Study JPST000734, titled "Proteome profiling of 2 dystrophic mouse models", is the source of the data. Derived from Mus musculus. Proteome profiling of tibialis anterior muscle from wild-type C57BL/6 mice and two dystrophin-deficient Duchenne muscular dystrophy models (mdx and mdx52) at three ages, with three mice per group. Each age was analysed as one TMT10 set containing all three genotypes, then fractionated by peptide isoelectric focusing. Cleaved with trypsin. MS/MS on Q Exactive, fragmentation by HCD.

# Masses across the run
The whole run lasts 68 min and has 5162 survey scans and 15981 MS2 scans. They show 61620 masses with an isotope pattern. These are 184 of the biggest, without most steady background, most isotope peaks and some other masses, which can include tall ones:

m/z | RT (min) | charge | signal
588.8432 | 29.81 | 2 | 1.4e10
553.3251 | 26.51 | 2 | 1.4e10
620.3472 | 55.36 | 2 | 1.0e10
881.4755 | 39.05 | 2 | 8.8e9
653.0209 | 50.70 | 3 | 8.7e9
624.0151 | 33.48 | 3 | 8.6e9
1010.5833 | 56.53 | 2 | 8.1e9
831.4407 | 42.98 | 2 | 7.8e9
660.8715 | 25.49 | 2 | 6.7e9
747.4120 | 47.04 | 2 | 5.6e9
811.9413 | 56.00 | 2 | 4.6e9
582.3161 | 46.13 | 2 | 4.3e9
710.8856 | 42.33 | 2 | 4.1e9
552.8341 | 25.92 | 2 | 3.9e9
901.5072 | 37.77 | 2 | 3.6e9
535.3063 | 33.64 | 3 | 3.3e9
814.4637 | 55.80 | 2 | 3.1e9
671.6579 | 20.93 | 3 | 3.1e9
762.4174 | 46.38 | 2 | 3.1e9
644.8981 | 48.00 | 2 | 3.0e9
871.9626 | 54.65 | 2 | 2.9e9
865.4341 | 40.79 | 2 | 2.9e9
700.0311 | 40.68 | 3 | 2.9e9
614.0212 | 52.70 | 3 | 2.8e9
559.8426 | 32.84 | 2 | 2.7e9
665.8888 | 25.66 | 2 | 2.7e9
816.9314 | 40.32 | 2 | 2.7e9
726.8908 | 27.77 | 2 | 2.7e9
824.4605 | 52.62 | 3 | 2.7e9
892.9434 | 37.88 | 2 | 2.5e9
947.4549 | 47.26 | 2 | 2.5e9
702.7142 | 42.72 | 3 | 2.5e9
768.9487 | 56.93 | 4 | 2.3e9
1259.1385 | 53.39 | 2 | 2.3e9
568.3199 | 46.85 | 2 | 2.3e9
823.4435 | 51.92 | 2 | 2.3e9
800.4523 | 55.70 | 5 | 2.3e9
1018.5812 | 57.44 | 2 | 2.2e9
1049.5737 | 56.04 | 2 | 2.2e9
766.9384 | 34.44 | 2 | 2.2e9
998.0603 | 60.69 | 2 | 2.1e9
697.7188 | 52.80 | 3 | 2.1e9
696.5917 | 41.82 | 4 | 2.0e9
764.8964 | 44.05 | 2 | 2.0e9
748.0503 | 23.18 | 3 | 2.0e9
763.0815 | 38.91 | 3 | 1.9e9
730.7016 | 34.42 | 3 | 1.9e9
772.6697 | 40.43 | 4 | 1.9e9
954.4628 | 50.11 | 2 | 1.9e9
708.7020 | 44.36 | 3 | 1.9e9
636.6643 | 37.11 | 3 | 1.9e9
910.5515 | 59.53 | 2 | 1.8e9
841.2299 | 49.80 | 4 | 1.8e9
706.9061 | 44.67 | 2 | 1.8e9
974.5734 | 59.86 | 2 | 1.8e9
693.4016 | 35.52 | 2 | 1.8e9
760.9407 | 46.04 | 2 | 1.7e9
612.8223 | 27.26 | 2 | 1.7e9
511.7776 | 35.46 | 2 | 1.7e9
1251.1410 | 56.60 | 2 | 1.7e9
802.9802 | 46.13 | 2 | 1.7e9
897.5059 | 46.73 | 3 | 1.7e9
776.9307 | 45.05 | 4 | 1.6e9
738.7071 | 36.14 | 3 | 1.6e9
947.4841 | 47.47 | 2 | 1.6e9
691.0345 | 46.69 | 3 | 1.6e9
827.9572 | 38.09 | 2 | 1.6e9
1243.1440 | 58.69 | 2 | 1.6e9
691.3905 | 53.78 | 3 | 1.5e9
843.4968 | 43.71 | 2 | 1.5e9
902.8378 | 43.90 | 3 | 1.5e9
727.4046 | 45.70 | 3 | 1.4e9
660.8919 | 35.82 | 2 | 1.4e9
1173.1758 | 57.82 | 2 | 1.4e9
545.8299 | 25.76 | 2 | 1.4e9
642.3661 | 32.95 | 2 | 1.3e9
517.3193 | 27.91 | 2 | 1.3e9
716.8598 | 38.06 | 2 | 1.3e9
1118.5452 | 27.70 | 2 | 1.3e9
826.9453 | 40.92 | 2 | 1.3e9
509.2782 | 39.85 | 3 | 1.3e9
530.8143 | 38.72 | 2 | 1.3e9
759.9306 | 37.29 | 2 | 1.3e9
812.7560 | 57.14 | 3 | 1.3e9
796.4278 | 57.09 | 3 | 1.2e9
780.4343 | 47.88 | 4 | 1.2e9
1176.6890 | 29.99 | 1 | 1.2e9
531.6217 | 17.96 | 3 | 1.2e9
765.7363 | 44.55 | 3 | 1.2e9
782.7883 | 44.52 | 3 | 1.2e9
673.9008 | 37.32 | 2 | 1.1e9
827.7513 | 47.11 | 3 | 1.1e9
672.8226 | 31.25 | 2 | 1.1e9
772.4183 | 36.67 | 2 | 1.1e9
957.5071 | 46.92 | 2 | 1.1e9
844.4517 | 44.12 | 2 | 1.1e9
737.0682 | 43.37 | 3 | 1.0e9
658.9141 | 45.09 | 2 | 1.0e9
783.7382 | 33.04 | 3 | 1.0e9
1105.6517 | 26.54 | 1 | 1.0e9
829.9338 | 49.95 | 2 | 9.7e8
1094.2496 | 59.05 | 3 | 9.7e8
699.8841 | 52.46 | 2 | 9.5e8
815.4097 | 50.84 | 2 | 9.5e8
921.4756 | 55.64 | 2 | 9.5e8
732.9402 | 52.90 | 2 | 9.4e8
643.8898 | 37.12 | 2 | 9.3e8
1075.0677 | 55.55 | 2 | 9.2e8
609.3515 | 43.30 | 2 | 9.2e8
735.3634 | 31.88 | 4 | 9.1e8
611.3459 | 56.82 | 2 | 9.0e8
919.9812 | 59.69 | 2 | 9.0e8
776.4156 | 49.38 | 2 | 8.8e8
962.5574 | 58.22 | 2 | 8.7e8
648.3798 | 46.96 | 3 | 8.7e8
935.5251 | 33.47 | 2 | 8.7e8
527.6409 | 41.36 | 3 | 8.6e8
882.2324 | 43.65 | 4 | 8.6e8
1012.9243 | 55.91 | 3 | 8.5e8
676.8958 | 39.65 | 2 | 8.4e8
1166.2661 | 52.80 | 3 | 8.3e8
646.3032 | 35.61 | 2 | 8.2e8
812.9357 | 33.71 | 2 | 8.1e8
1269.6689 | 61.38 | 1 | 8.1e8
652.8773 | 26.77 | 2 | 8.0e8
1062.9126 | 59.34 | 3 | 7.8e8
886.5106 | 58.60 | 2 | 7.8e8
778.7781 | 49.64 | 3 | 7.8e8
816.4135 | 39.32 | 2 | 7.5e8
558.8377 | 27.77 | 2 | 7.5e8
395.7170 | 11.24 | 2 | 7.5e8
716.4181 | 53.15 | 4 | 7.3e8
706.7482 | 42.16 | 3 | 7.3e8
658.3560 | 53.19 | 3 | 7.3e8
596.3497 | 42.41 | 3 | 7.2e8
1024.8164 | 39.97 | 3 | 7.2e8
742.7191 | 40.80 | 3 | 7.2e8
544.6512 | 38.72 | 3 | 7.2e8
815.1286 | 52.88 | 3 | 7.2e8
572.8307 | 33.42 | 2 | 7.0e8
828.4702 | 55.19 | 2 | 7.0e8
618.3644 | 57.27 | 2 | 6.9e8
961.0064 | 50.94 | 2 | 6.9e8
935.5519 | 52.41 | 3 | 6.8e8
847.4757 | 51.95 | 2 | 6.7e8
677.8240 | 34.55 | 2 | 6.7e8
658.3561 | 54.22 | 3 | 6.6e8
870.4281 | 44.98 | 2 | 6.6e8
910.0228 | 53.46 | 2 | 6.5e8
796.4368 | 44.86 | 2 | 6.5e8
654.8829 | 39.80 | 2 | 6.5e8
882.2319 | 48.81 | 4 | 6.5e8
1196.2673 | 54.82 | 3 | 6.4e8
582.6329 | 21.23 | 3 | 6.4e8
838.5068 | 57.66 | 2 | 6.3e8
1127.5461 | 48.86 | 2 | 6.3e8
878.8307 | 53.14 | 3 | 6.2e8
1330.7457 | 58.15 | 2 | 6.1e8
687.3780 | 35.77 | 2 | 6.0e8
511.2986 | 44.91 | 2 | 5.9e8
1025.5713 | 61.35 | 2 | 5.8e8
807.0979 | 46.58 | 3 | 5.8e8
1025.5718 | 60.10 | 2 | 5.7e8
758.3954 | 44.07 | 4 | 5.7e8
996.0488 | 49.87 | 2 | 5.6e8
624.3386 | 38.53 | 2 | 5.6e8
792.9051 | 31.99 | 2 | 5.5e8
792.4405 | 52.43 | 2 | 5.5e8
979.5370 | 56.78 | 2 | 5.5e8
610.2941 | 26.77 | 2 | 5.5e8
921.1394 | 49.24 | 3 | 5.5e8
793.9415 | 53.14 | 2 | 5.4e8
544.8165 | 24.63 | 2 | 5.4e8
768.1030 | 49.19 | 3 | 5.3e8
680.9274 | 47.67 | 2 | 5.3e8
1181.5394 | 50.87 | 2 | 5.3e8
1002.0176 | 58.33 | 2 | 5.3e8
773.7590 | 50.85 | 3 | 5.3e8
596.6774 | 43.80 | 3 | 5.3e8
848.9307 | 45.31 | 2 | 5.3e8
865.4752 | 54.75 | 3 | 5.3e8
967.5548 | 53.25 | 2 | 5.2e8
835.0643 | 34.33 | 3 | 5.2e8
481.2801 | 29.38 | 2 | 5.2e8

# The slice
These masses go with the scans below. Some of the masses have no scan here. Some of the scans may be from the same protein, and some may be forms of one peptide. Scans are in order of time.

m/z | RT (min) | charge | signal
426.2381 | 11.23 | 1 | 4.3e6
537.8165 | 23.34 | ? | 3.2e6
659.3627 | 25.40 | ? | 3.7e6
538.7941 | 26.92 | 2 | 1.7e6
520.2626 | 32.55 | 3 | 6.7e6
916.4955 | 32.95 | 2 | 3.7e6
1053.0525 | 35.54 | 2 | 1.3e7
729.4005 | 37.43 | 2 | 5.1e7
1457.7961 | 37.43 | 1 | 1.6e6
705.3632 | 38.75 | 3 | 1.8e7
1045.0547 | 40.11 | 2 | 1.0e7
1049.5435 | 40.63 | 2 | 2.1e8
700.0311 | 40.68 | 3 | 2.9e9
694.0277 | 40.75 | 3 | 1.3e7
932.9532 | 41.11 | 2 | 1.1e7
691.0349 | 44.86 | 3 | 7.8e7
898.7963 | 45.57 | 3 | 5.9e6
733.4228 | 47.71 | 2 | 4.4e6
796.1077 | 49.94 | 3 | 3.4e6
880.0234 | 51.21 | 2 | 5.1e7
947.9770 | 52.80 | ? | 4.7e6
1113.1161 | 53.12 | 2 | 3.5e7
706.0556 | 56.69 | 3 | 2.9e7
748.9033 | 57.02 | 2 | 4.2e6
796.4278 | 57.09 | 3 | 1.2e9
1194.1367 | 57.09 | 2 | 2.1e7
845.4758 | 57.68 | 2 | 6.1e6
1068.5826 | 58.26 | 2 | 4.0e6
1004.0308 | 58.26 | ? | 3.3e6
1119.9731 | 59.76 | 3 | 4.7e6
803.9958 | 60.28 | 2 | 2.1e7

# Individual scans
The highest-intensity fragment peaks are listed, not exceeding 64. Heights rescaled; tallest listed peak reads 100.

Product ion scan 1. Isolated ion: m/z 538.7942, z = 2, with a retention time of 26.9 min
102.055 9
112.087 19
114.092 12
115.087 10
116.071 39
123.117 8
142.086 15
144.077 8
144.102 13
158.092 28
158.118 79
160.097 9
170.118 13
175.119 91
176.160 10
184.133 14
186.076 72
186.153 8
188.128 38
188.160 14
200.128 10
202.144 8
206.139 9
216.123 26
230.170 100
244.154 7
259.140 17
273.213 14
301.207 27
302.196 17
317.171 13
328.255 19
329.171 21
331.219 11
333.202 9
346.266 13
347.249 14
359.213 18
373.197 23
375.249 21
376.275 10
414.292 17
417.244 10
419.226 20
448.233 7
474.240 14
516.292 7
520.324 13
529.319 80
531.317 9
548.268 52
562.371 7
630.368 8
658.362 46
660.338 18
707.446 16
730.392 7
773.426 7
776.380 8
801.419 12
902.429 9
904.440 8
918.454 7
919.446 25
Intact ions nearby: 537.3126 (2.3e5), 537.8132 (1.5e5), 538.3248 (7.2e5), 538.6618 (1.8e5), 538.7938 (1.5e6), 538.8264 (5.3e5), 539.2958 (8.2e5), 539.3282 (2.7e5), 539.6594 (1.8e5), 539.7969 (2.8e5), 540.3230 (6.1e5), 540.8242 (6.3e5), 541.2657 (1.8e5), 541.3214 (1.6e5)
Rank 1: (+229.16)-ALDEE(+14.02)TR
Posterior probability: 0.90
Interpreted peaks:
175.119: y1
419.226: y3
548.268: y4
776.380: y6
301.207: b1
414.292: b2
529.319: b3
658.362: b4
801.419: b5
158.092: y1-17
259.140: y2-17
273.213: a1
630.368: a4
773.426: a5
102.055: imm. E
112.087: imm. R-17
230.170: intact tag

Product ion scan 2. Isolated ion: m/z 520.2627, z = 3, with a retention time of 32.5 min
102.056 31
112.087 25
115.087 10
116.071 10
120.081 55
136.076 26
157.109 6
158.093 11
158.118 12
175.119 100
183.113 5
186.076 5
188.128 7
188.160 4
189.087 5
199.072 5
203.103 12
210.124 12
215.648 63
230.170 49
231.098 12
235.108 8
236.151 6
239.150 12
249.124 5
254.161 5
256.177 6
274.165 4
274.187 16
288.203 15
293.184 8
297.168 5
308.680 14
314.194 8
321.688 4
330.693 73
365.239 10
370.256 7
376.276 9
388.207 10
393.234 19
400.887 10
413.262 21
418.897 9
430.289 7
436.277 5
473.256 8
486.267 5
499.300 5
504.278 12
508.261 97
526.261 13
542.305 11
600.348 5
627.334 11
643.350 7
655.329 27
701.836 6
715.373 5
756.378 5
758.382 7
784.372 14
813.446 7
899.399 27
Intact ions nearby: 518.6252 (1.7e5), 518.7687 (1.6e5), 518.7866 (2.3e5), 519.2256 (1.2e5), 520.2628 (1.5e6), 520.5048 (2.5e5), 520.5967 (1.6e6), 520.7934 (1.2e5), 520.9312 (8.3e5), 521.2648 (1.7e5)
Rank 1: (+229.16)-YDFEDTEVRR
Posterior probability: 0.99
Interpreted peaks:
175.119: y1
430.289: y3
215.648: y3^2
330.693: y5^2
388.207: y6^2
526.261: y8^2
393.234: b1
508.261: b2
655.329: b3
784.372: b4
899.399: b5
157.109: y1-18
158.093: y1-17
314.194: y2-17
413.262: y3-17
542.305: y4-17
643.350: y5-17
321.688: y5-18^2
758.382: y6-17
365.239: a1
627.334: a3
756.378: a4
203.103: internal TE-28
231.098: internal TE
256.177: internal VR
486.267: internal TEVR
102.056: imm. E
112.087: imm. R-17
120.081: imm. F
136.076: imm. Y
230.170: intact tag

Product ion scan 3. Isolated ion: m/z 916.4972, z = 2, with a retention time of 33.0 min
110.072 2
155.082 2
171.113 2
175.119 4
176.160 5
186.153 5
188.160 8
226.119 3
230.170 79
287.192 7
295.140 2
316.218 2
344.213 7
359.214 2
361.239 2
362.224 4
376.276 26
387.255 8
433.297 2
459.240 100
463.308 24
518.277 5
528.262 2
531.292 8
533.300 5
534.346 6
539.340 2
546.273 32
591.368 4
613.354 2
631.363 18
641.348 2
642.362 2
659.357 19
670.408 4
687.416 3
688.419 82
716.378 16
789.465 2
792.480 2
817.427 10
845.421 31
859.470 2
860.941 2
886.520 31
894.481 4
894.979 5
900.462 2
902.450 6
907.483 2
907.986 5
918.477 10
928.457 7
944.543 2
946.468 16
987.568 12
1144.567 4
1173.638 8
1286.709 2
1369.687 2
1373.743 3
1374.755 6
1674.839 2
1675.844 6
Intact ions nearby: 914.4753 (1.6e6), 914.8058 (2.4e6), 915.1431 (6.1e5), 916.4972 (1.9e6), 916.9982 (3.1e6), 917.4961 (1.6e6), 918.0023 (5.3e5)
Rank 1: (+229.16)-GGDSIGETPTPGASK(+229.16)
Posterior probability: 0.99
Interpreted peaks:
376.276: y1
463.308: y2
534.346: y3
591.368: y4
688.419: y5
789.465: y6
886.520: y7
987.568: y8
1173.638: y10
1286.709: y11
1373.743: y12
287.192: b1
344.213: b2
459.240: b3
546.273: b4
659.357: b5
716.378: b6
845.421: b7
946.468: b8
1144.567: b10
1369.687: b13
670.408: y5-18
528.262: b4-18
641.348: b5-18
928.457: b8-18
316.218: a2
518.277: a4
631.363: a5
817.427: a7
918.477: a8
907.483: precursor-18^2
907.986: precursor-17^2
155.082: internal PG
171.113: internal IG
226.119: internal PGA
230.170: intact tag

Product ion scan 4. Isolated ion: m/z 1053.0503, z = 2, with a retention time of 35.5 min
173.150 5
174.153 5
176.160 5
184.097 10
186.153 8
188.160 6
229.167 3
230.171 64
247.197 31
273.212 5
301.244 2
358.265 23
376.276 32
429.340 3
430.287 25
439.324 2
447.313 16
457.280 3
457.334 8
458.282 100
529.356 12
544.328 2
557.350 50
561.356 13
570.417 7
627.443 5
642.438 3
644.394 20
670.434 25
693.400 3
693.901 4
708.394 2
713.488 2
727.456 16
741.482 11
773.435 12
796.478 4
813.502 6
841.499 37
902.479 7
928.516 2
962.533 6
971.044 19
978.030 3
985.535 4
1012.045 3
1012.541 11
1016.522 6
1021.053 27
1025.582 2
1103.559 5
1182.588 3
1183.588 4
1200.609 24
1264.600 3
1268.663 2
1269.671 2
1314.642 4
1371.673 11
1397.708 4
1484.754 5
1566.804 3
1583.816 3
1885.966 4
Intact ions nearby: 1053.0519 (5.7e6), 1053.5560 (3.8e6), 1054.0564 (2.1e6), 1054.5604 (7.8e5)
Rank 1: (+229.16)-K(+100.02)VLGNPSNEEM(+15.99)NAK(+229.16)
Posterior probability: 0.90
Interpreted peaks:
376.276: y1
447.313: y2
561.356: y3
708.394: y4
1264.600: y9
458.282: b1
557.350: b2
670.434: b3
727.456: b4
841.499: b5
1025.582: b7
1268.663: b9
1397.708: b10
358.265: y1-18
544.328: y3-17
644.394: y4-64
773.435: y5-64
902.479: y6-64
1016.522: y7-64
1103.559: y8-64
1200.609: y9-64
1314.642: y10-64
1371.673: y11-64
1484.754: y12-64
1583.816: y13-64
430.287: a1
529.356: a2
642.438: a3
813.502: a5
1021.053: precursor-64^2
230.171: intact tag
1269.671: b9 isotope

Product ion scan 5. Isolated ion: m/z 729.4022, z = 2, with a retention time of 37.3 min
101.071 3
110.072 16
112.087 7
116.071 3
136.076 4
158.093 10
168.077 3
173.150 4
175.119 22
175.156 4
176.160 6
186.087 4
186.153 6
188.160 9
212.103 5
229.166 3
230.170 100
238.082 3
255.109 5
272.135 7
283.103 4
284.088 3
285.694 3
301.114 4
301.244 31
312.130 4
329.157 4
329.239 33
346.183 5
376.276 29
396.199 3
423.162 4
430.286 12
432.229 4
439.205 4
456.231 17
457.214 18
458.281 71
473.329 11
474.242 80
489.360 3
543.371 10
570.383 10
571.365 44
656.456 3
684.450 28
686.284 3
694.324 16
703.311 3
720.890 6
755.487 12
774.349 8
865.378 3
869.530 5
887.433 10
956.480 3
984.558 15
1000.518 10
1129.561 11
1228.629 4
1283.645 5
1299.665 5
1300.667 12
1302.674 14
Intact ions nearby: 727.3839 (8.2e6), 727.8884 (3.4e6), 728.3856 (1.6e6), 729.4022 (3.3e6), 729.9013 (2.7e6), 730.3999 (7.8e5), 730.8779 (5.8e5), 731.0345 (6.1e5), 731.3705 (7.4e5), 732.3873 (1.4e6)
Rank 1: (+229.16)-VEIIANDQGNR
Posterior probability: 0.99
Interpreted peaks:
175.119: y1
346.183: y3
474.242: y4
703.311: y6
774.349: y7
887.433: y8
1000.518: y9
1129.561: y10
329.239: b1
458.281: b2
571.365: b3
684.450: b4
755.487: b5
869.530: b6
984.558: b7
158.093: y1-17
272.135: y2-17
329.157: y3-17
456.231: y4-18
457.214: y4-17
686.284: y6-17
301.244: a1
430.286: a2
543.371: a3
656.456: a4
720.890: precursor-17^2
186.087: internal AN
301.114: internal AND
101.071: imm. Q
112.087: imm. R-17
230.170: intact tag

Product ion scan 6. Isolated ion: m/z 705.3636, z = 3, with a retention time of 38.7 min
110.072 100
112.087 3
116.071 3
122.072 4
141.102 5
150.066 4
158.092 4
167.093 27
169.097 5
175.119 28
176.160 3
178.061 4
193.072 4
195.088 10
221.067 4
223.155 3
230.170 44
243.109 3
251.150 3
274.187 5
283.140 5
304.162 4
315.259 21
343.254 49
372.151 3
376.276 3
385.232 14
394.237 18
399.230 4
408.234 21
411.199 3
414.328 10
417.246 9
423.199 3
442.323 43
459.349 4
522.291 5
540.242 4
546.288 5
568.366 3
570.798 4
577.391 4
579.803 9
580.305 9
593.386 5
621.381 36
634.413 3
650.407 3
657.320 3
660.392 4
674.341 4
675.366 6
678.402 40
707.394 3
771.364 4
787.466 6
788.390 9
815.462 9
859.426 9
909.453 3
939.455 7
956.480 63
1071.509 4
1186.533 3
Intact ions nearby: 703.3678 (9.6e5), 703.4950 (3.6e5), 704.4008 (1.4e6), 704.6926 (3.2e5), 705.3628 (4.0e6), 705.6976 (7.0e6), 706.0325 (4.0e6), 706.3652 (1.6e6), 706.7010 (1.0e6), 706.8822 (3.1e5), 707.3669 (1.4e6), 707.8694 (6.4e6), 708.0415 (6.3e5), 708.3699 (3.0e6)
Rank 1: unknown

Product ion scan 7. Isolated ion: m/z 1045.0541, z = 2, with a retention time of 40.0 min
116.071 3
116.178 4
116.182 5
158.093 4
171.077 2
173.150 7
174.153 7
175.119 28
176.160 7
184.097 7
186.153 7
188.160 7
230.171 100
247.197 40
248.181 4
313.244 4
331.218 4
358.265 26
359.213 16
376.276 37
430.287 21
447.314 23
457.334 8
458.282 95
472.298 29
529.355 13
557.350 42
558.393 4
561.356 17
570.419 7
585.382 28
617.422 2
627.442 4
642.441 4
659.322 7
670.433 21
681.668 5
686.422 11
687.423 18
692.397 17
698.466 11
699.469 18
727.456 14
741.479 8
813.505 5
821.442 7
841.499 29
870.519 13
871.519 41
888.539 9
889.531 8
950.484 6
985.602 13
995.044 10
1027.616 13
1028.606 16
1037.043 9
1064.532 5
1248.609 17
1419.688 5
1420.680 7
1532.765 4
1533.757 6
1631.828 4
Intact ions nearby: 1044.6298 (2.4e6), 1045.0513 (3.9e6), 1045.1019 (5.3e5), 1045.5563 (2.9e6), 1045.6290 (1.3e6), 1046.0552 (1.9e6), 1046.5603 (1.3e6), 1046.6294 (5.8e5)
Relative to scan 4, this peptide measures about 15.99 Da lighter. The peaks in common include scan 4's b1, b2, b3, b4, b5, y1, y2 and y3. Shifted by that mass: scan 4's y4 to 692.397, y9 to 1248.609.
Rank 1: (+229.16)-K(+100.02)VLGNPSNEEMNAK(+229.16)
Posterior probability: 0.90
Interpreted peaks:
376.276: y1
447.314: y2
561.356: y3
692.397: y4
821.442: y5
950.484: y6
1064.532: y7
1248.609: y9
1419.688: y11
1532.765: y12
1631.828: y13
458.282: b1
557.350: b2
670.433: b3
727.456: b4
841.499: b5
358.265: y1-18
430.287: a1
529.355: a2
642.441: a3
813.505: a5
230.171: intact tag
1420.680: y11 isotope
1533.757: y12 isotope

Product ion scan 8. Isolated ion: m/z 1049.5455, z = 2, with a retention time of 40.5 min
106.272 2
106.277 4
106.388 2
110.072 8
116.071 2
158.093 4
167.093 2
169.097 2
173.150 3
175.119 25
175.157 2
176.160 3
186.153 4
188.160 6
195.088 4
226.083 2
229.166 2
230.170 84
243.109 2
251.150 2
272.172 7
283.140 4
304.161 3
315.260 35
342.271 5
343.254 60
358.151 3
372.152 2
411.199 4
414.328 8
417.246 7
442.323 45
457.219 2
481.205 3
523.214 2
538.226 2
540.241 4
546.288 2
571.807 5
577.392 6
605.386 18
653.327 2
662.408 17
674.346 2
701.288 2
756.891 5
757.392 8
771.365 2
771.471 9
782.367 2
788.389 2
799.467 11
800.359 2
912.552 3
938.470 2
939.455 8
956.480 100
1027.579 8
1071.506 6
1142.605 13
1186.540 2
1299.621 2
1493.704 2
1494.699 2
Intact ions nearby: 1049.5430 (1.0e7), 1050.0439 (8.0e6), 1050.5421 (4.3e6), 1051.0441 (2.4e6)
Rank 1: (+229.16)-IVYGHLDDPANQEIER
Posterior probability: 0.99
Interpreted peaks:
175.119: y1
304.161: y2
417.246: y3
546.288: y4
674.346: y5
788.389: y6
956.480: y8
1071.506: y9
1186.540: y10
1299.621: y11
1493.704: y13
343.254: b1
442.323: b2
605.386: b3
662.408: b4
799.467: b5
912.552: b6
1027.579: b7
1142.605: b8
571.807: b8^2
158.093: y1-17
771.365: y6-17
938.470: y8-18
939.455: y8-17
315.260: a1
414.328: a2
577.392: a3
771.471: a5
167.093: internal GH-28
169.097: internal PA
195.088: internal GH
243.109: internal NQ
251.150: internal HL
283.140: internal PAN
358.151: internal YGH
372.152: internal NQE
411.199: internal PANQ
457.219: internal VYGH
481.205: internal HLDD
540.241: internal PANQE
653.327: internal PANQEI
110.072: imm. H
230.170: intact tag
1494.699: y13 isotope

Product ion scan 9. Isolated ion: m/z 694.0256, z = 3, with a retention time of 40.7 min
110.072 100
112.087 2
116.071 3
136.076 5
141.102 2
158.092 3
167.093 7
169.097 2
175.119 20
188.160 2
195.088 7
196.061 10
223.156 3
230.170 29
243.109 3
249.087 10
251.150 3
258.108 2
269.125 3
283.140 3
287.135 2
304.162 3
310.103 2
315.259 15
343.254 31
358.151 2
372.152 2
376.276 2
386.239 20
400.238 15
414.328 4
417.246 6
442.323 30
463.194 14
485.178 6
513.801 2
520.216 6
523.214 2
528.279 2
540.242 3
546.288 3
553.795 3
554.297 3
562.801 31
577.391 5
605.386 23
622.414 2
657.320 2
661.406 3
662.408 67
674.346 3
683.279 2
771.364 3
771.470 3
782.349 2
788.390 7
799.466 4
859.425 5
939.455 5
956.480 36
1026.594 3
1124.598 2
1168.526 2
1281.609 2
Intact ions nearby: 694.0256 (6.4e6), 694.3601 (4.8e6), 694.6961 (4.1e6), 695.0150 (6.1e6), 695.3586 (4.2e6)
Rank 1: (+229.16)-IVYGHLD(-18.01)DPANQEIER
Posterior probability: 0.50
Other candidates: (+229.16)-IVYGHLDD(-18.01)PANQEIER (0.40)
Same sequence; the site is what is uncertain.
Interpreted peaks under the best match:
175.119: y1
304.162: y2
417.246: y3
546.288: y4
674.346: y5
788.390: y6
859.425: y7
956.480: y8
1168.526: y10
1281.609: y11
343.254: b1
442.323: b2
605.386: b3
662.408: b4
799.466: b5
400.238: b5^2
1124.598: b8
562.801: b8^2
158.092: y1-17
287.135: y2-17
528.279: y4-18
657.320: y5-17
771.364: y6-17
939.455: y8-17
553.795: b8-18^2
315.259: a1
414.328: a2
577.391: a3
771.470: a5
141.102: internal PA-28
167.093: internal GH-28
169.097: internal PA
195.088: internal GH
223.156: internal HL-28
243.109: internal NQ
251.150: internal HL
258.108: internal QE
283.140: internal PAN
310.103: internal D(-18.01)DP
358.151: internal YGH
372.152: internal NQE
463.194: internal HLD(-18.01)D
540.242: internal PANQE
110.072: imm. H
112.087: imm. R-17
136.076: imm. Y
230.170: intact tag
554.297: b8-18^2 isotope

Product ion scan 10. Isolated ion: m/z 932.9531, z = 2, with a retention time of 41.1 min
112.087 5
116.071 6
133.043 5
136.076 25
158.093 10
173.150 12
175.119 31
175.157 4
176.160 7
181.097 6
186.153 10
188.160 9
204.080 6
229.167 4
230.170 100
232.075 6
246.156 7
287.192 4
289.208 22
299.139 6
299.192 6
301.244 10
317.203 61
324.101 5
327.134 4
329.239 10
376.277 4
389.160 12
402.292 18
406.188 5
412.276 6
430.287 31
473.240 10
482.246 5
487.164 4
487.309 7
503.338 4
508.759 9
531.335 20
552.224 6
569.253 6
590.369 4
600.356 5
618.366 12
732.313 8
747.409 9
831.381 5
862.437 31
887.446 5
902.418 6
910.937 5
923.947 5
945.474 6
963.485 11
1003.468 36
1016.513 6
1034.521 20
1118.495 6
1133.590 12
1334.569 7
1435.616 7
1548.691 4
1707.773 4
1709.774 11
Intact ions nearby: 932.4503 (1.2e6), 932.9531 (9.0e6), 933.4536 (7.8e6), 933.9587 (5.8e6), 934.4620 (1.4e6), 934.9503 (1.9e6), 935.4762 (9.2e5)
Rank 1: (+229.16)-SLTSEDTAVYYC(+57.02)AR
Posterior probability: 0.99
Interpreted peaks:
175.119: y1
246.156: y2
406.188: y3
569.253: y4
732.313: y5
831.381: y6
902.418: y7
1003.468: y8
1118.495: y9
1334.569: y11
1435.616: y12
1548.691: y13
317.203: b1
430.287: b2
531.335: b3
618.366: b4
747.409: b5
862.437: b6
963.485: b7
1034.521: b8
1133.590: b9
158.093: y1-17
389.160: y3-17
552.224: y4-17
412.276: b2-18
600.356: b4-18
945.474: b7-18
1016.513: b8-18
289.208: a1
402.292: a2
503.338: a3
590.369: a4
923.947: precursor-18^2
204.080: internal C(+57.02)A-28
232.075: internal C(+57.02)A
299.139: internal YY-28
324.101: internal YC(+57.02)
327.134: internal YY
487.164: internal YYC(+57.02)
112.087: imm. R-17
133.043: imm. C(cam)
136.076: imm. Y
230.170: intact tag

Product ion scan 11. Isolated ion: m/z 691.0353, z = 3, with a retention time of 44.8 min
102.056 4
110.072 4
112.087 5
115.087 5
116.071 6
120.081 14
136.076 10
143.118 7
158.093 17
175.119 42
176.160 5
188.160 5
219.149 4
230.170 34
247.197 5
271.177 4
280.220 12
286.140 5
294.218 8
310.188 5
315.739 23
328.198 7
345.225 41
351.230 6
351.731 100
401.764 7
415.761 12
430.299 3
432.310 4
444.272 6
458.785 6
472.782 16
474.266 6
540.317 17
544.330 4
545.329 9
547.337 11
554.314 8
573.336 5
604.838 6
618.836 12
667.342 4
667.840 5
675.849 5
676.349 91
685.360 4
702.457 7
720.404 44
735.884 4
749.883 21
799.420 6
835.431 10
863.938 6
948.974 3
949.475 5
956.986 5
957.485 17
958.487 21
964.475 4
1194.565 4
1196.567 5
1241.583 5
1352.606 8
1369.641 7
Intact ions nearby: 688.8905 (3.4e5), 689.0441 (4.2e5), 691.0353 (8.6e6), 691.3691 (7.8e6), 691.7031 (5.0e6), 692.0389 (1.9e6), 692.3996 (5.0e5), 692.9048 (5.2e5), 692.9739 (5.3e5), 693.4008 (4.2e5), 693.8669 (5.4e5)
Rank 1: (+229.16)-K(+229.16)DQGGYEDFVEGLR
Posterior probability: 0.99
Interpreted peaks:
175.119: y1
345.225: y3
474.266: y4
573.336: y5
720.404: y6
835.431: y7
964.475: y8
1241.583: y11
1369.641: y12
294.218: b1^2
702.457: b2
351.731: b2^2
415.761: b3^2
444.272: b4^2
472.782: b5^2
554.314: b6^2
618.836: b7^2
676.349: b8^2
749.883: b9^2
799.420: b10^2
863.938: b11^2
158.093: y1-17
271.177: y2-17
328.198: y3-17
1352.606: y12-17
667.342: b8-18^2
667.840: b8-17^2
685.360: precursor-17^3
286.140: internal VEG
102.056: imm. E
112.087: imm. R-17
120.081: imm. F
136.076: imm. Y
230.170: intact tag

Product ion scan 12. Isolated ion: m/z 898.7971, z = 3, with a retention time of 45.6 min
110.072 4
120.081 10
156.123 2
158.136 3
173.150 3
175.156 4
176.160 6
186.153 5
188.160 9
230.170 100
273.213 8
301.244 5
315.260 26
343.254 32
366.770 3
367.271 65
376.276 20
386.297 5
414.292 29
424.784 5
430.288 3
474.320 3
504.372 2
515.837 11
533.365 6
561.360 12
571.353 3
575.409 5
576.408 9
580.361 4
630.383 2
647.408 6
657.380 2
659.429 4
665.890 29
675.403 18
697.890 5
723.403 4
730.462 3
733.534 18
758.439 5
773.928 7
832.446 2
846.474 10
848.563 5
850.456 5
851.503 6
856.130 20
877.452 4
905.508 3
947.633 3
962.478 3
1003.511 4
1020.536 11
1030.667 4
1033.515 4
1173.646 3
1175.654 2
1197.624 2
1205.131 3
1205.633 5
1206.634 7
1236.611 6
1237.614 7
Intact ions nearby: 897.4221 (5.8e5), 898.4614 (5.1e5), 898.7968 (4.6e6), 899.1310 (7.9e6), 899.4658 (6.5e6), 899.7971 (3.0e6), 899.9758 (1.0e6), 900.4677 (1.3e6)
Rank 1: (+229.16)-IAFNM(+15.99)FDTDGNEM(+15.99)VDK(+229.16)K(+229.16)
Posterior probability: 0.99
Interpreted peaks:
376.276: y1
733.534: y2
367.271: y2^2
848.563: y3
424.784: y3^2
947.633: y4
474.320: y4^2
697.890: y8^2
343.254: b1
414.292: b2
561.360: b3
675.403: b4
1030.667: y5-64
665.890: y8-64^2
758.439: b5-64
905.508: b6-64
1020.536: b7-64
1236.611: b9-64
315.260: a1
386.297: a2
533.365: a3
647.408: a4
120.081: imm. F
230.170: intact tag
1237.614: b9-64 isotope

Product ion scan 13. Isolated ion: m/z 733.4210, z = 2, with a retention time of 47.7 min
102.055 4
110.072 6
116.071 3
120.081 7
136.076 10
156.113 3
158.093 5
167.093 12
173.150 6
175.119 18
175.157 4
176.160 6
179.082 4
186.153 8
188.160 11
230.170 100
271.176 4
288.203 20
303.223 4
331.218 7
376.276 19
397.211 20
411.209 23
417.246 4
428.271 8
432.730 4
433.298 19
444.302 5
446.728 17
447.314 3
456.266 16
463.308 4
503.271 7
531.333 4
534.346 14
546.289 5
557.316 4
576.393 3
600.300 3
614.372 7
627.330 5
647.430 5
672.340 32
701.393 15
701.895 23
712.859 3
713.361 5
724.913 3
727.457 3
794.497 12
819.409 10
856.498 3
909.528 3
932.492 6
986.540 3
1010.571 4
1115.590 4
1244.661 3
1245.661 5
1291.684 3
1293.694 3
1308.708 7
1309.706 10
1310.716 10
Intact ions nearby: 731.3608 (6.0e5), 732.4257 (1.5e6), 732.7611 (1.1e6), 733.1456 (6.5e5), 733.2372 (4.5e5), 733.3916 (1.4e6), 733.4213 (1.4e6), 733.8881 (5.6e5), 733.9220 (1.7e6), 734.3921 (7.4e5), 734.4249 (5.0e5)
Rank 1: (+229.16)-PETDFLTGK(+229.16)
Posterior probability: 0.99
Interpreted peaks:
376.276: y1
433.298: y2
534.346: y3
647.430: y4
794.497: y5
909.528: y6
1010.571: y7
456.266: b2
557.316: b3
672.340: b4
819.409: b5
932.492: b6
428.271: a2
724.913: precursor-17^2
102.055: imm. E
120.081: imm. F
230.170: intact tag

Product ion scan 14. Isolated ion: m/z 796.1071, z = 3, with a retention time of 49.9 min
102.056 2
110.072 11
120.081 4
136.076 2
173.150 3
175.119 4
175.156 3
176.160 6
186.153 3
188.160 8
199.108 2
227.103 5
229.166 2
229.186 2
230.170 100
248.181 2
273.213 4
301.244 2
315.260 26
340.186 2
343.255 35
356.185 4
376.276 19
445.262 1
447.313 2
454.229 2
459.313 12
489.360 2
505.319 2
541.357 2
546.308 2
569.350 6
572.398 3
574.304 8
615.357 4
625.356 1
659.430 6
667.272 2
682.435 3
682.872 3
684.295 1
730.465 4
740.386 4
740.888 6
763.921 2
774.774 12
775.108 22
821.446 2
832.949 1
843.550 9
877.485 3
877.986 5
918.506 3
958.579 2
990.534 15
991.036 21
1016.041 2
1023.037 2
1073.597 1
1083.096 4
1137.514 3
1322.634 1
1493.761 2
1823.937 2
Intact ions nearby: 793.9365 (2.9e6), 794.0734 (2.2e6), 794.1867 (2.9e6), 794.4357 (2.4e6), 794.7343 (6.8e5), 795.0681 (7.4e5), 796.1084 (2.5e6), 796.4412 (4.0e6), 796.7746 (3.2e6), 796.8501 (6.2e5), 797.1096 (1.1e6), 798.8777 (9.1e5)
Rank 1: (+229.16)-LPELNPAERDDLASIM(+15.99)K(+229.16)
Posterior probability: 0.98
Interpreted peaks:
376.276: y1
343.255: b1
569.350: b3
682.435: b4
625.356: b9^2
682.872: b10^2
740.386: b11^2
459.313: y2-64
572.398: y3-64
659.430: y4-64
730.465: y5-64
843.550: y6-64
958.579: y7-64
1073.597: y8-64
315.260: a1
541.357: a3
774.774: precursor-64^3
340.186: internal PEL
454.229: internal PELN
684.295: internal PAERDD
102.056: imm. E
230.170: intact tag
740.888: b11^2 isotope
775.108: precursor-64^3 isotope

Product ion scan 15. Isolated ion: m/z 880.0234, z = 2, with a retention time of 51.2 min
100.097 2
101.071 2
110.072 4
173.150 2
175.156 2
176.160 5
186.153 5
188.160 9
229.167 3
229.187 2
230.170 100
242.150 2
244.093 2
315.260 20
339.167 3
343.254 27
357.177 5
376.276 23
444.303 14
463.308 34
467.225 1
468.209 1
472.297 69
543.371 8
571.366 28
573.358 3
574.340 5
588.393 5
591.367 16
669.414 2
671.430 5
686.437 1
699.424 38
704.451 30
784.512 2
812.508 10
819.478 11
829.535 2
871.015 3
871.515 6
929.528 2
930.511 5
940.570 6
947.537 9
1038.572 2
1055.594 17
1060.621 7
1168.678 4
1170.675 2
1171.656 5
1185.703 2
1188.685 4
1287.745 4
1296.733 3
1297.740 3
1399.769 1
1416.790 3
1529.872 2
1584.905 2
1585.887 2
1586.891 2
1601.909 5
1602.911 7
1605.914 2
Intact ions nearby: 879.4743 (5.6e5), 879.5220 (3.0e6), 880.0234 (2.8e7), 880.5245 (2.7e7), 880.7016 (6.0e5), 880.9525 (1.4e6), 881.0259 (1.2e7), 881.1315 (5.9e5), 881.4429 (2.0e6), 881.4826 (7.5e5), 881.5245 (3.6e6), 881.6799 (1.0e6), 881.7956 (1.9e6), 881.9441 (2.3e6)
Rank 1: (+229.16)-LEVQLQDLQSK(+229.16)
Posterior probability: 0.99
Interpreted peaks:
376.276: y1
463.308: y2
591.367: y3
704.451: y4
819.478: y5
947.537: y6
1060.621: y7
1188.685: y8
1287.745: y9
1416.790: y10
343.254: b1
472.297: b2
571.366: b3
699.424: b4
812.508: b5
940.570: b6
1055.594: b7
1168.678: b8
1296.733: b9
573.358: y3-18
574.340: y3-17
686.437: y4-18
929.528: y6-18
930.511: y6-17
1170.675: y8-18
1171.656: y8-17
1399.769: y10-17
1038.572: b7-17
315.260: a1
444.303: a2
543.371: a3
671.430: a4
784.512: a5
871.015: precursor-18^2
871.515: precursor-17^2
242.150: internal QL
244.093: internal QD
339.167: internal EVQ-18
357.177: internal EVQ
101.071: imm. Q
230.170: intact tag
1297.740: b9 isotope

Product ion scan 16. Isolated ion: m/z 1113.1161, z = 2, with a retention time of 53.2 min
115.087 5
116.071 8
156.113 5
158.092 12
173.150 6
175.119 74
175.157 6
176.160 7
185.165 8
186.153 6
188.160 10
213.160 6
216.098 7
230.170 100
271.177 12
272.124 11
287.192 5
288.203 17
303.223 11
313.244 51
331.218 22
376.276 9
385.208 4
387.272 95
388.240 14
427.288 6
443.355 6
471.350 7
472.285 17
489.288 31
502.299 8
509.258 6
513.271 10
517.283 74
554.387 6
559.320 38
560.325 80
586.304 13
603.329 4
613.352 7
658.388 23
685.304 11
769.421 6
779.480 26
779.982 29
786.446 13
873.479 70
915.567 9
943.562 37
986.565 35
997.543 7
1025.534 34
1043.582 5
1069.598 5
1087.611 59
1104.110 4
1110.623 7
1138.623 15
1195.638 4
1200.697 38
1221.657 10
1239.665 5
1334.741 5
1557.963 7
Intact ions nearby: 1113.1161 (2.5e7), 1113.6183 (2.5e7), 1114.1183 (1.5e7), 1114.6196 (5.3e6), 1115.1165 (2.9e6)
Rank 1: (+229.16)-TGEC(+47.98)K(+229.16)ITLSQVGDVLR
Posterior probability: 0.90
Interpreted peaks:
175.119: y1
288.203: y2
387.272: y3
502.299: y4
559.320: y5
658.388: y6
786.446: y7
873.479: y8
986.565: y9
1087.611: y10
1200.697: y11
1557.963: y12
779.480: y12^2
331.218: b1
388.240: b2
517.283: b3
1025.534: b5
1138.623: b6
1239.665: b7
158.092: y1-17
271.177: y2-17
769.421: y7-17
1069.598: y10-18
1221.657: b7-18
1334.741: b8-18
303.223: a1
489.288: a3
997.543: a5
1110.623: a6
1104.110: precursor-18^2
185.165: internal VL-28
213.160: internal VL
216.098: internal SQ
272.124: internal VGD
385.208: internal GDVL
443.355: internal K(+229.16)I-28
471.350: internal K(+229.16)I
509.258: internal C(+47.98)K(+229.16)
230.170: intact tag
779.982: y12^2 isotope

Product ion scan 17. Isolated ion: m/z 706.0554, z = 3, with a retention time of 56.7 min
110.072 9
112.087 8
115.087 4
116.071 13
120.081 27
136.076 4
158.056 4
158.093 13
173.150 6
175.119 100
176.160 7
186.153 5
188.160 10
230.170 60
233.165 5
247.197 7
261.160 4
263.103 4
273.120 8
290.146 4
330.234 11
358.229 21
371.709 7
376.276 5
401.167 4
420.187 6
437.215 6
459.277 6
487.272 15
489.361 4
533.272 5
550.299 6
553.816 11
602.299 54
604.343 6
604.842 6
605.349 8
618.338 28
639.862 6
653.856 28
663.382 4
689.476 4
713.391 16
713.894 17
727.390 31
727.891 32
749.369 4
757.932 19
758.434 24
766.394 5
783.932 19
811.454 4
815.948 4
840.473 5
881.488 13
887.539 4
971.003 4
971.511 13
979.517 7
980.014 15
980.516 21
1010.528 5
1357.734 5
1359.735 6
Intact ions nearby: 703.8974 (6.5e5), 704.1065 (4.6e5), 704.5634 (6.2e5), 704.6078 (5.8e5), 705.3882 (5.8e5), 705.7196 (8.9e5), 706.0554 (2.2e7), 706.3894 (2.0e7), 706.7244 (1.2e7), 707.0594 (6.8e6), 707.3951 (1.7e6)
Rank 1: (+229.16)-QEDFK(+229.16)EAFLLFDR
Posterior probability: 0.99
Interpreted peaks:
175.119: y1
290.146: y2
437.215: y3
550.299: y4
663.382: y5
881.488: y7
1010.528: y8
757.932: y10^2
358.229: b1
487.272: b2
602.299: b3
749.369: b4
553.816: b5^2
618.338: b6^2
653.856: b7^2
727.390: b8^2
783.932: b9^2
840.473: b10^2
158.093: y1-17
273.120: y2-17
420.187: y3-17
533.272: y4-17
330.234: a1
459.277: a2
233.165: internal FL-28
261.160: internal FL
263.103: internal DF
112.087: imm. R-17
120.081: imm. F
230.170: intact tag
727.891: b8^2 isotope
758.434: y10^2 isotope

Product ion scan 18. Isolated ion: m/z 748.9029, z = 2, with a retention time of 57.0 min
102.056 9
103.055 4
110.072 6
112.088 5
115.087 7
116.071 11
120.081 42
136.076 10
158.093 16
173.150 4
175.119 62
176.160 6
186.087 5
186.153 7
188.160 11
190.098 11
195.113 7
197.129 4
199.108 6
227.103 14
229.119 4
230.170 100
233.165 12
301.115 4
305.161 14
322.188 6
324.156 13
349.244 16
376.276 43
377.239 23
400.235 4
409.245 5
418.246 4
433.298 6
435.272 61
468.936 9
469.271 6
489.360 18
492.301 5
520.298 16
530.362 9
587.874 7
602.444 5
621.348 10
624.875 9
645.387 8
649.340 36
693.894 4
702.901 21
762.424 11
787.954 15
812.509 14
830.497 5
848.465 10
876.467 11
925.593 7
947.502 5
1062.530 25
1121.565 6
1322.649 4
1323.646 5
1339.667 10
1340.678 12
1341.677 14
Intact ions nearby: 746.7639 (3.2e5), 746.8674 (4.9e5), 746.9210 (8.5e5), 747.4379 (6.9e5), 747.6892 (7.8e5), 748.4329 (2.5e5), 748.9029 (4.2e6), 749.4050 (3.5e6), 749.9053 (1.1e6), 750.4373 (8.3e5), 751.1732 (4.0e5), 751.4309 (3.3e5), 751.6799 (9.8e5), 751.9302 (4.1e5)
Rank 1: (+229.16)-FE(+14.02)ELNADLFR
Posterior probability: 0.90
Interpreted peaks:
175.119: y1
322.188: y2
435.272: y3
848.465: y7
377.239: b1
520.298: b2
649.340: b3
762.424: b4
876.467: b5
947.502: b6
1062.530: b7
158.093: y1-17
305.161: y2-17
418.246: y3-17
349.244: a1
492.301: a2
186.087: internal NA
229.119: internal DL
301.115: internal NAD
102.056: imm. E
112.088: imm. R-17
120.081: imm. F
230.170: intact tag

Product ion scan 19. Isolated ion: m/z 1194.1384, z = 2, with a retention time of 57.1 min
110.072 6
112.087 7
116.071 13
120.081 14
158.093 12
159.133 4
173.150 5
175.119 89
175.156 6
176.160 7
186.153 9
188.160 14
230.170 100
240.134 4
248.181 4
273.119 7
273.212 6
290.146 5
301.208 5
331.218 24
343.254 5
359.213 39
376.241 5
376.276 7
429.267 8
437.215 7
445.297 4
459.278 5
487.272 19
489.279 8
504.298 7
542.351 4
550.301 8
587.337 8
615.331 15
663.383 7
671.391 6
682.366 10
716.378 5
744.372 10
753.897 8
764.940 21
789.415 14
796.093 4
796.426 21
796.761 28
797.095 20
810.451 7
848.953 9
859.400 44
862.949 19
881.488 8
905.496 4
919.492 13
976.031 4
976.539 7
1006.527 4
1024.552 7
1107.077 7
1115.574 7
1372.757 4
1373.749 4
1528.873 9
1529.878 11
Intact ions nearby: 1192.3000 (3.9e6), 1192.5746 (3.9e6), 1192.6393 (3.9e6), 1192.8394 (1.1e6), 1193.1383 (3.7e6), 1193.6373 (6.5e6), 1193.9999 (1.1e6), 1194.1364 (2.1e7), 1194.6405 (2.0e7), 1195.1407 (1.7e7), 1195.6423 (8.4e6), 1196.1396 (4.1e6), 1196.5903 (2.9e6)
Against scan 17, this peptide measures about 271.12 Da heavier. Shared peaks include scan 17's y1, y2, y3, y4, y5 and y7. Moved by the same mass, divided by the ion's charge: scan 17's b6^2 to 753.897 (b8^2 here), b7^2 to 789.415 (b9^2 here), b8^2 to 862.949 (b10^2 here), b9^2 to 919.492 (b11^2 here), b10^2 to 976.031 (b12^2 here).
Rank 1: (+229.16)-EQQEDFK(+229.16)E(+14.02)AFLLFDR
Posterior probability: 0.90
Interpreted peaks:
175.119: y1
290.146: y2
437.215: y3
550.301: y4
663.383: y5
810.451: y6
881.488: y7
1024.552: y8
1528.873: y10
764.940: y10^2
359.213: b1
487.272: b2
615.331: b3
744.372: b4
859.400: b5
682.366: b7^2
753.897: b8^2
789.415: b9^2
862.949: b10^2
919.492: b11^2
976.031: b12^2
1107.077: b14^2
158.093: y1-17
273.119: y2-17
1006.527: y8-18
331.218: a1
459.278: a2
587.337: a3
716.378: a4
112.087: imm. R-17
120.081: imm. F
230.170: intact tag
976.539: b12^2 isotope
1529.878: y10 isotope

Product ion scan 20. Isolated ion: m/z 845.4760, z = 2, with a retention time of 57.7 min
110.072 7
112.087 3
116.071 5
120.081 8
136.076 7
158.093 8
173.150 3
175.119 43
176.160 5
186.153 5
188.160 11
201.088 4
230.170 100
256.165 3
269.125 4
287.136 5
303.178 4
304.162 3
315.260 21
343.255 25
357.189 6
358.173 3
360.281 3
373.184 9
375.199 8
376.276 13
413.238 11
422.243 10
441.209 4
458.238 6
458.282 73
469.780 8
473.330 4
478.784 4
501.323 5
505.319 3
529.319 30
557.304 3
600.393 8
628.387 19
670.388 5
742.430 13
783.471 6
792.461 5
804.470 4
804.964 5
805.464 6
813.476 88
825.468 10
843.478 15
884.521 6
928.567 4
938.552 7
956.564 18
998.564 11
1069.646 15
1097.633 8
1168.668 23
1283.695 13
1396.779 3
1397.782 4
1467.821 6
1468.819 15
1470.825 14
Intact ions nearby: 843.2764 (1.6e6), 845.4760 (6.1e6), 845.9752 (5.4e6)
Rank 1: (+229.16)-LDAVNTLLVM(+15.99)AER
Posterior probability: 0.99
Interpreted peaks:
175.119: y1
304.162: y2
375.199: y3
343.255: b1
458.282: b2
529.319: b3
628.387: b4
742.430: b5
843.478: b6
956.564: b7
1069.646: b8
158.093: y1-17
287.136: y2-17
357.189: y3-18
358.173: y3-17
458.238: y4-64
557.304: y5-64
670.388: y6-64
783.471: y7-64
884.521: y8-64
998.564: y9-64
1097.633: y10-64
1168.668: y11-64
1283.695: y12-64
825.468: b6-18
938.552: b7-18
315.260: a1
501.323: a3
600.393: a4
928.567: a7
813.476: precursor-64^2
201.088: internal AE
112.087: imm. R-17
230.170: intact tag

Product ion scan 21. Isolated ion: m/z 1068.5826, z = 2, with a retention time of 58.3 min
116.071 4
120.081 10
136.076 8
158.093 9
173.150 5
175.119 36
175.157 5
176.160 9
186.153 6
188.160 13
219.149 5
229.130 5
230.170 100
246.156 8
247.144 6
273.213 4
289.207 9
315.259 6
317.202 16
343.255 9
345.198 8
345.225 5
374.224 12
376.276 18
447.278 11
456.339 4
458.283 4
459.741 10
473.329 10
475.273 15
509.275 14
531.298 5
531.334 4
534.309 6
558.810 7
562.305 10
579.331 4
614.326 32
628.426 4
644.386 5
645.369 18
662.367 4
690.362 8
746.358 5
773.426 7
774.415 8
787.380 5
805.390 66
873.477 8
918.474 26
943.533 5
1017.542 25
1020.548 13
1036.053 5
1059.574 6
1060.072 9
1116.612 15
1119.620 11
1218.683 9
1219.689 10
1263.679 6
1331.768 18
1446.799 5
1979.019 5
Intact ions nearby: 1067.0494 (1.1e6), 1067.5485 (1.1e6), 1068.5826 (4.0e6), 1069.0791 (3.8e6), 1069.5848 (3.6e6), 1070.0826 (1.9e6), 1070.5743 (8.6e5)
Rank 1: (+229.16)-SGTSQDIVVFVENSVVAR
Posterior probability: 0.99
Interpreted peaks:
175.119: y1
246.156: y2
345.225: y3
645.369: y6
774.415: y7
873.477: y8
1020.548: y9
1119.620: y10
1218.683: y11
1331.768: y12
1446.799: y13
317.202: b1
374.224: b2
475.273: b3
562.305: b4
690.362: b5
805.390: b6
918.474: b7
1017.542: b8
1116.612: b9
1263.679: b10
158.093: y1-17
229.130: y2-17
787.380: b6-18
289.207: a1
447.278: a3
534.309: a4
662.367: a5
1059.574: precursor-18^2
1060.072: precursor-17^2
219.149: internal VF-28
247.144: internal VF
120.081: imm. F
230.170: intact tag
1219.689: y11 isotope

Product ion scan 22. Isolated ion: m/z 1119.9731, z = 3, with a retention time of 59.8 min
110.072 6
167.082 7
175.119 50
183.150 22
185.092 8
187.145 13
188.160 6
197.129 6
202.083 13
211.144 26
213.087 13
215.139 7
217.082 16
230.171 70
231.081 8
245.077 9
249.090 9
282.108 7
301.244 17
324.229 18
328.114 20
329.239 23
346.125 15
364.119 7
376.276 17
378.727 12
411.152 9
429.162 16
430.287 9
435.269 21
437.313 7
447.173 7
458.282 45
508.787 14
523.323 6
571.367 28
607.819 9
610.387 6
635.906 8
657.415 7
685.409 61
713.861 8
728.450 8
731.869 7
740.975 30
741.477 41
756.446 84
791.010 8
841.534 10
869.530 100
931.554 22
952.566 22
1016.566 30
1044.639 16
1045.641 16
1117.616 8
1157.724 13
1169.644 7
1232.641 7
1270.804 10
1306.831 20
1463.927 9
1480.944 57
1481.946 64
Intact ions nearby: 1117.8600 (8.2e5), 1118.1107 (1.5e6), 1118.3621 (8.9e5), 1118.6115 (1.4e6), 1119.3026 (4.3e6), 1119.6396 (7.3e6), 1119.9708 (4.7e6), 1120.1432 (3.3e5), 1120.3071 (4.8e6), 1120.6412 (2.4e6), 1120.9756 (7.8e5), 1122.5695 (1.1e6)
Rank 1: (+229.16)-VELNALM(+15.99)TDETISNVPILILGNK(+229.16)IDR with an M+2 precursor
Posterior probability: 0.98
Interpreted peaks:
175.119: y1
931.554: y6
1044.639: y7
1157.724: y8
1270.804: y9
635.906: y9^2
1480.944: y11
740.975: y11^2
329.239: b1
458.282: b2
571.367: b3
685.409: b4
756.446: b5
869.530: b6
1016.566: b7
1117.616: b8
1232.641: b9
1463.927: y11-17
952.566: b7-64
301.244: a1
430.287: a2
657.415: a4
728.450: a5
841.534: a6
183.150: internal PI-28
187.145: internal TI-28
197.129: internal VP
202.083: internal SN
211.144: internal PI
215.139: internal TI
217.082: internal TD
231.081: internal M(+15.99)T-18
245.077: internal DE
249.090: internal M(+15.99)T
324.229: internal PIL
328.114: internal TDE-18
346.125: internal TDE
364.119: internal M(+15.99)TD
437.313: internal PILI
447.173: internal TDET
230.171: intact tag
741.477: y11^2 isotope
1045.641: y7 isotope
1481.946: y11 isotope

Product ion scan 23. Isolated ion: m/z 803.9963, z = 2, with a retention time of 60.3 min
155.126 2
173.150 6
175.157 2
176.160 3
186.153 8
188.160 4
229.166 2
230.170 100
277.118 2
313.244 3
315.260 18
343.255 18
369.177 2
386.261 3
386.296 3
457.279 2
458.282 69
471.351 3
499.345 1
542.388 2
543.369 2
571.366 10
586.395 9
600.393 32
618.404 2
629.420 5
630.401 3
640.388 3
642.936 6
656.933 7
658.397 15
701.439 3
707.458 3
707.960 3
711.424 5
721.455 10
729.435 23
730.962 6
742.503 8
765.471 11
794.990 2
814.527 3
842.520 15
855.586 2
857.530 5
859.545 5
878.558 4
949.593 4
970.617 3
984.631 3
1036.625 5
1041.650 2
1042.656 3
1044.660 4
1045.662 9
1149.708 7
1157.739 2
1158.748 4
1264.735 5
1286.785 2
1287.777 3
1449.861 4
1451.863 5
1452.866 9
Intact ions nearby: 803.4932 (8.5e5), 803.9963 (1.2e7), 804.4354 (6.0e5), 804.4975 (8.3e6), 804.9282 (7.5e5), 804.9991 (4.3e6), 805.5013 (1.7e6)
Rank 1: (+229.16)-IDLSAIK(+229.16)IEF
Posterior probability: 0.99
Interpreted peaks:
765.471: y4
878.558: y5
949.593: y6
1036.625: y7
1149.708: y8
1264.735: y9
343.255: b1
458.282: b2
571.366: b3
658.397: b4
729.435: b5
842.520: b6
600.393: b7^2
656.933: b8^2
721.455: b9^2
277.118: y2-18
640.388: b4-18
711.424: b5-18
315.260: a1
543.369: a3
630.401: a4
701.439: a5
814.527: a6
794.990: precursor-18^2
471.351: internal IK(+229.16)
542.388: internal AIK(+229.16)
629.420: internal SAIK(+229.16)
230.170: intact tag

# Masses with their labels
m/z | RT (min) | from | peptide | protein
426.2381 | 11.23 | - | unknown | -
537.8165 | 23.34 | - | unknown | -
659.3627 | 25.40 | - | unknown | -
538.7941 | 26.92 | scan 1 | (+229.16)-ALDEE(+14.02)TR | Myh11
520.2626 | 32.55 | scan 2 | (+229.16)-YDFEDTEVRR | Cacna1s
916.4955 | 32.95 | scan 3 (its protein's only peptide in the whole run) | (+229.16)-GGDSIGETPTPGASK(+229.16) | Sf3b1 (rests on one peptide)
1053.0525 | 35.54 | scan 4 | (+229.16)-K(+100.02)VLGNPSNEEM(+15.99)NAK(+229.16) | Myl1
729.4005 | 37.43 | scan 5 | (+229.16)-VEIIANDQGNR | Hspa8 (or a close relative)
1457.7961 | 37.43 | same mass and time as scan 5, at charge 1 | (+229.16)-VEIIANDQGNR | Hspa8 (or a close relative)
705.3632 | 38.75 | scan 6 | unknown | -
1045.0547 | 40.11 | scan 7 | (+229.16)-K(+100.02)VLGNPSNEEMNAK(+229.16) | Myl1
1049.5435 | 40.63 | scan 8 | (+229.16)-IVYGHLDDPANQEIER | Aco2
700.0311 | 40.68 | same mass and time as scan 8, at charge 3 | (+229.16)-IVYGHLDDPANQEIER | Aco2
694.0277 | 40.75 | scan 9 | (+229.16)-IVYGHLD(-18.01)DPANQEIER (site uncertain) | Aco2
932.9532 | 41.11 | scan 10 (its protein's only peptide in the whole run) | (+229.16)-SLTSEDTAVYYC(+57.02)AR | Ighv1-18 (rests on one peptide)
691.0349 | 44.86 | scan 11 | (+229.16)-K(+229.16)DQGGYEDFVEGLR | Myl1
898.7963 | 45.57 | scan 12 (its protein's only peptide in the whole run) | (+229.16)-IAFNM(+15.99)FDTDGNEM(+15.99)VDK(+229.16)K(+229.16) | Micu3 (rests on one peptide)
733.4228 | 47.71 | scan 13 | (+229.16)-PETDFLTGK(+229.16) | Aco2
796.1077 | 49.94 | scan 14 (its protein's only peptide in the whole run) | (+229.16)-LPELNPAERDDLASIM(+15.99)K(+229.16) | Galt (rests on one peptide)
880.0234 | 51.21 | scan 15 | (+229.16)-LEVQLQDLQSK(+229.16) | Myh11
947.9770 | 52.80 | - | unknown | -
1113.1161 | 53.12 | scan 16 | (+229.16)-TGEC(+47.98)K(+229.16)ITLSQVGDVLR | Myl1
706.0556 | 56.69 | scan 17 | (+229.16)-QEDFK(+229.16)EAFLLFDR | Myl1
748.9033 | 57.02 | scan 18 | (+229.16)-FE(+14.02)ELNADLFR | Hspa8 (or a close relative)
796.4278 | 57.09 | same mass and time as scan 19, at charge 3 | (+229.16)-EQQEDFK(+229.16)E(+14.02)AFLLFDR | Myl1
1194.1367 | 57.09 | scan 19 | (+229.16)-EQQEDFK(+229.16)E(+14.02)AFLLFDR | Myl1
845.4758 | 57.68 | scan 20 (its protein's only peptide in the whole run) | (+229.16)-LDAVNTLLVM(+15.99)AER | Myof (rests on one peptide)
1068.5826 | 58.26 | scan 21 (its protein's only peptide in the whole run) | (+229.16)-SGTSQDIVVFVENSVVAR | Pros1 (rests on one peptide)
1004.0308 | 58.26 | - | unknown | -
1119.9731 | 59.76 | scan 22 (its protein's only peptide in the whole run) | (+229.16)-VELNALM(+15.99)TDETISNVPILILGNK(+229.16)IDR with an M+2 precursor | Sar1a (rests on one peptide)
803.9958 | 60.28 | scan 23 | (+229.16)-IDLSAIK(+229.16)IEF | Myl1

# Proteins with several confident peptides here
- Scans 1 and 15: 2 peptides of Myosin-11 (Myh11, O08638). These scans cover residues 1182-1188 and 1257-1267 of its 1972 residues.
- Scans 4, 7, 11, 16, 17, 19 and 23: 6 peptides of Myosin light chain 1/3, skeletal muscle isoform (Myl1, P05977). These scans cover residues 32-41, 44-74, 87-100 and 118-131 of its 188 residues.
- Scans 5 and 18: 2 peptides of Heat shock cognate 71 kDa protein (Hspa8, P63017). These scans cover residues 26-36 and 302-311 of its 646 residues. Each could also come from a close relative.
- Scans 8, 9 and 13: 2 peptides of Aconitate hydratase, mitochondrial (Aco2, Q99KI0). These scans cover residues 69-84 and 509-517 of its 780 residues.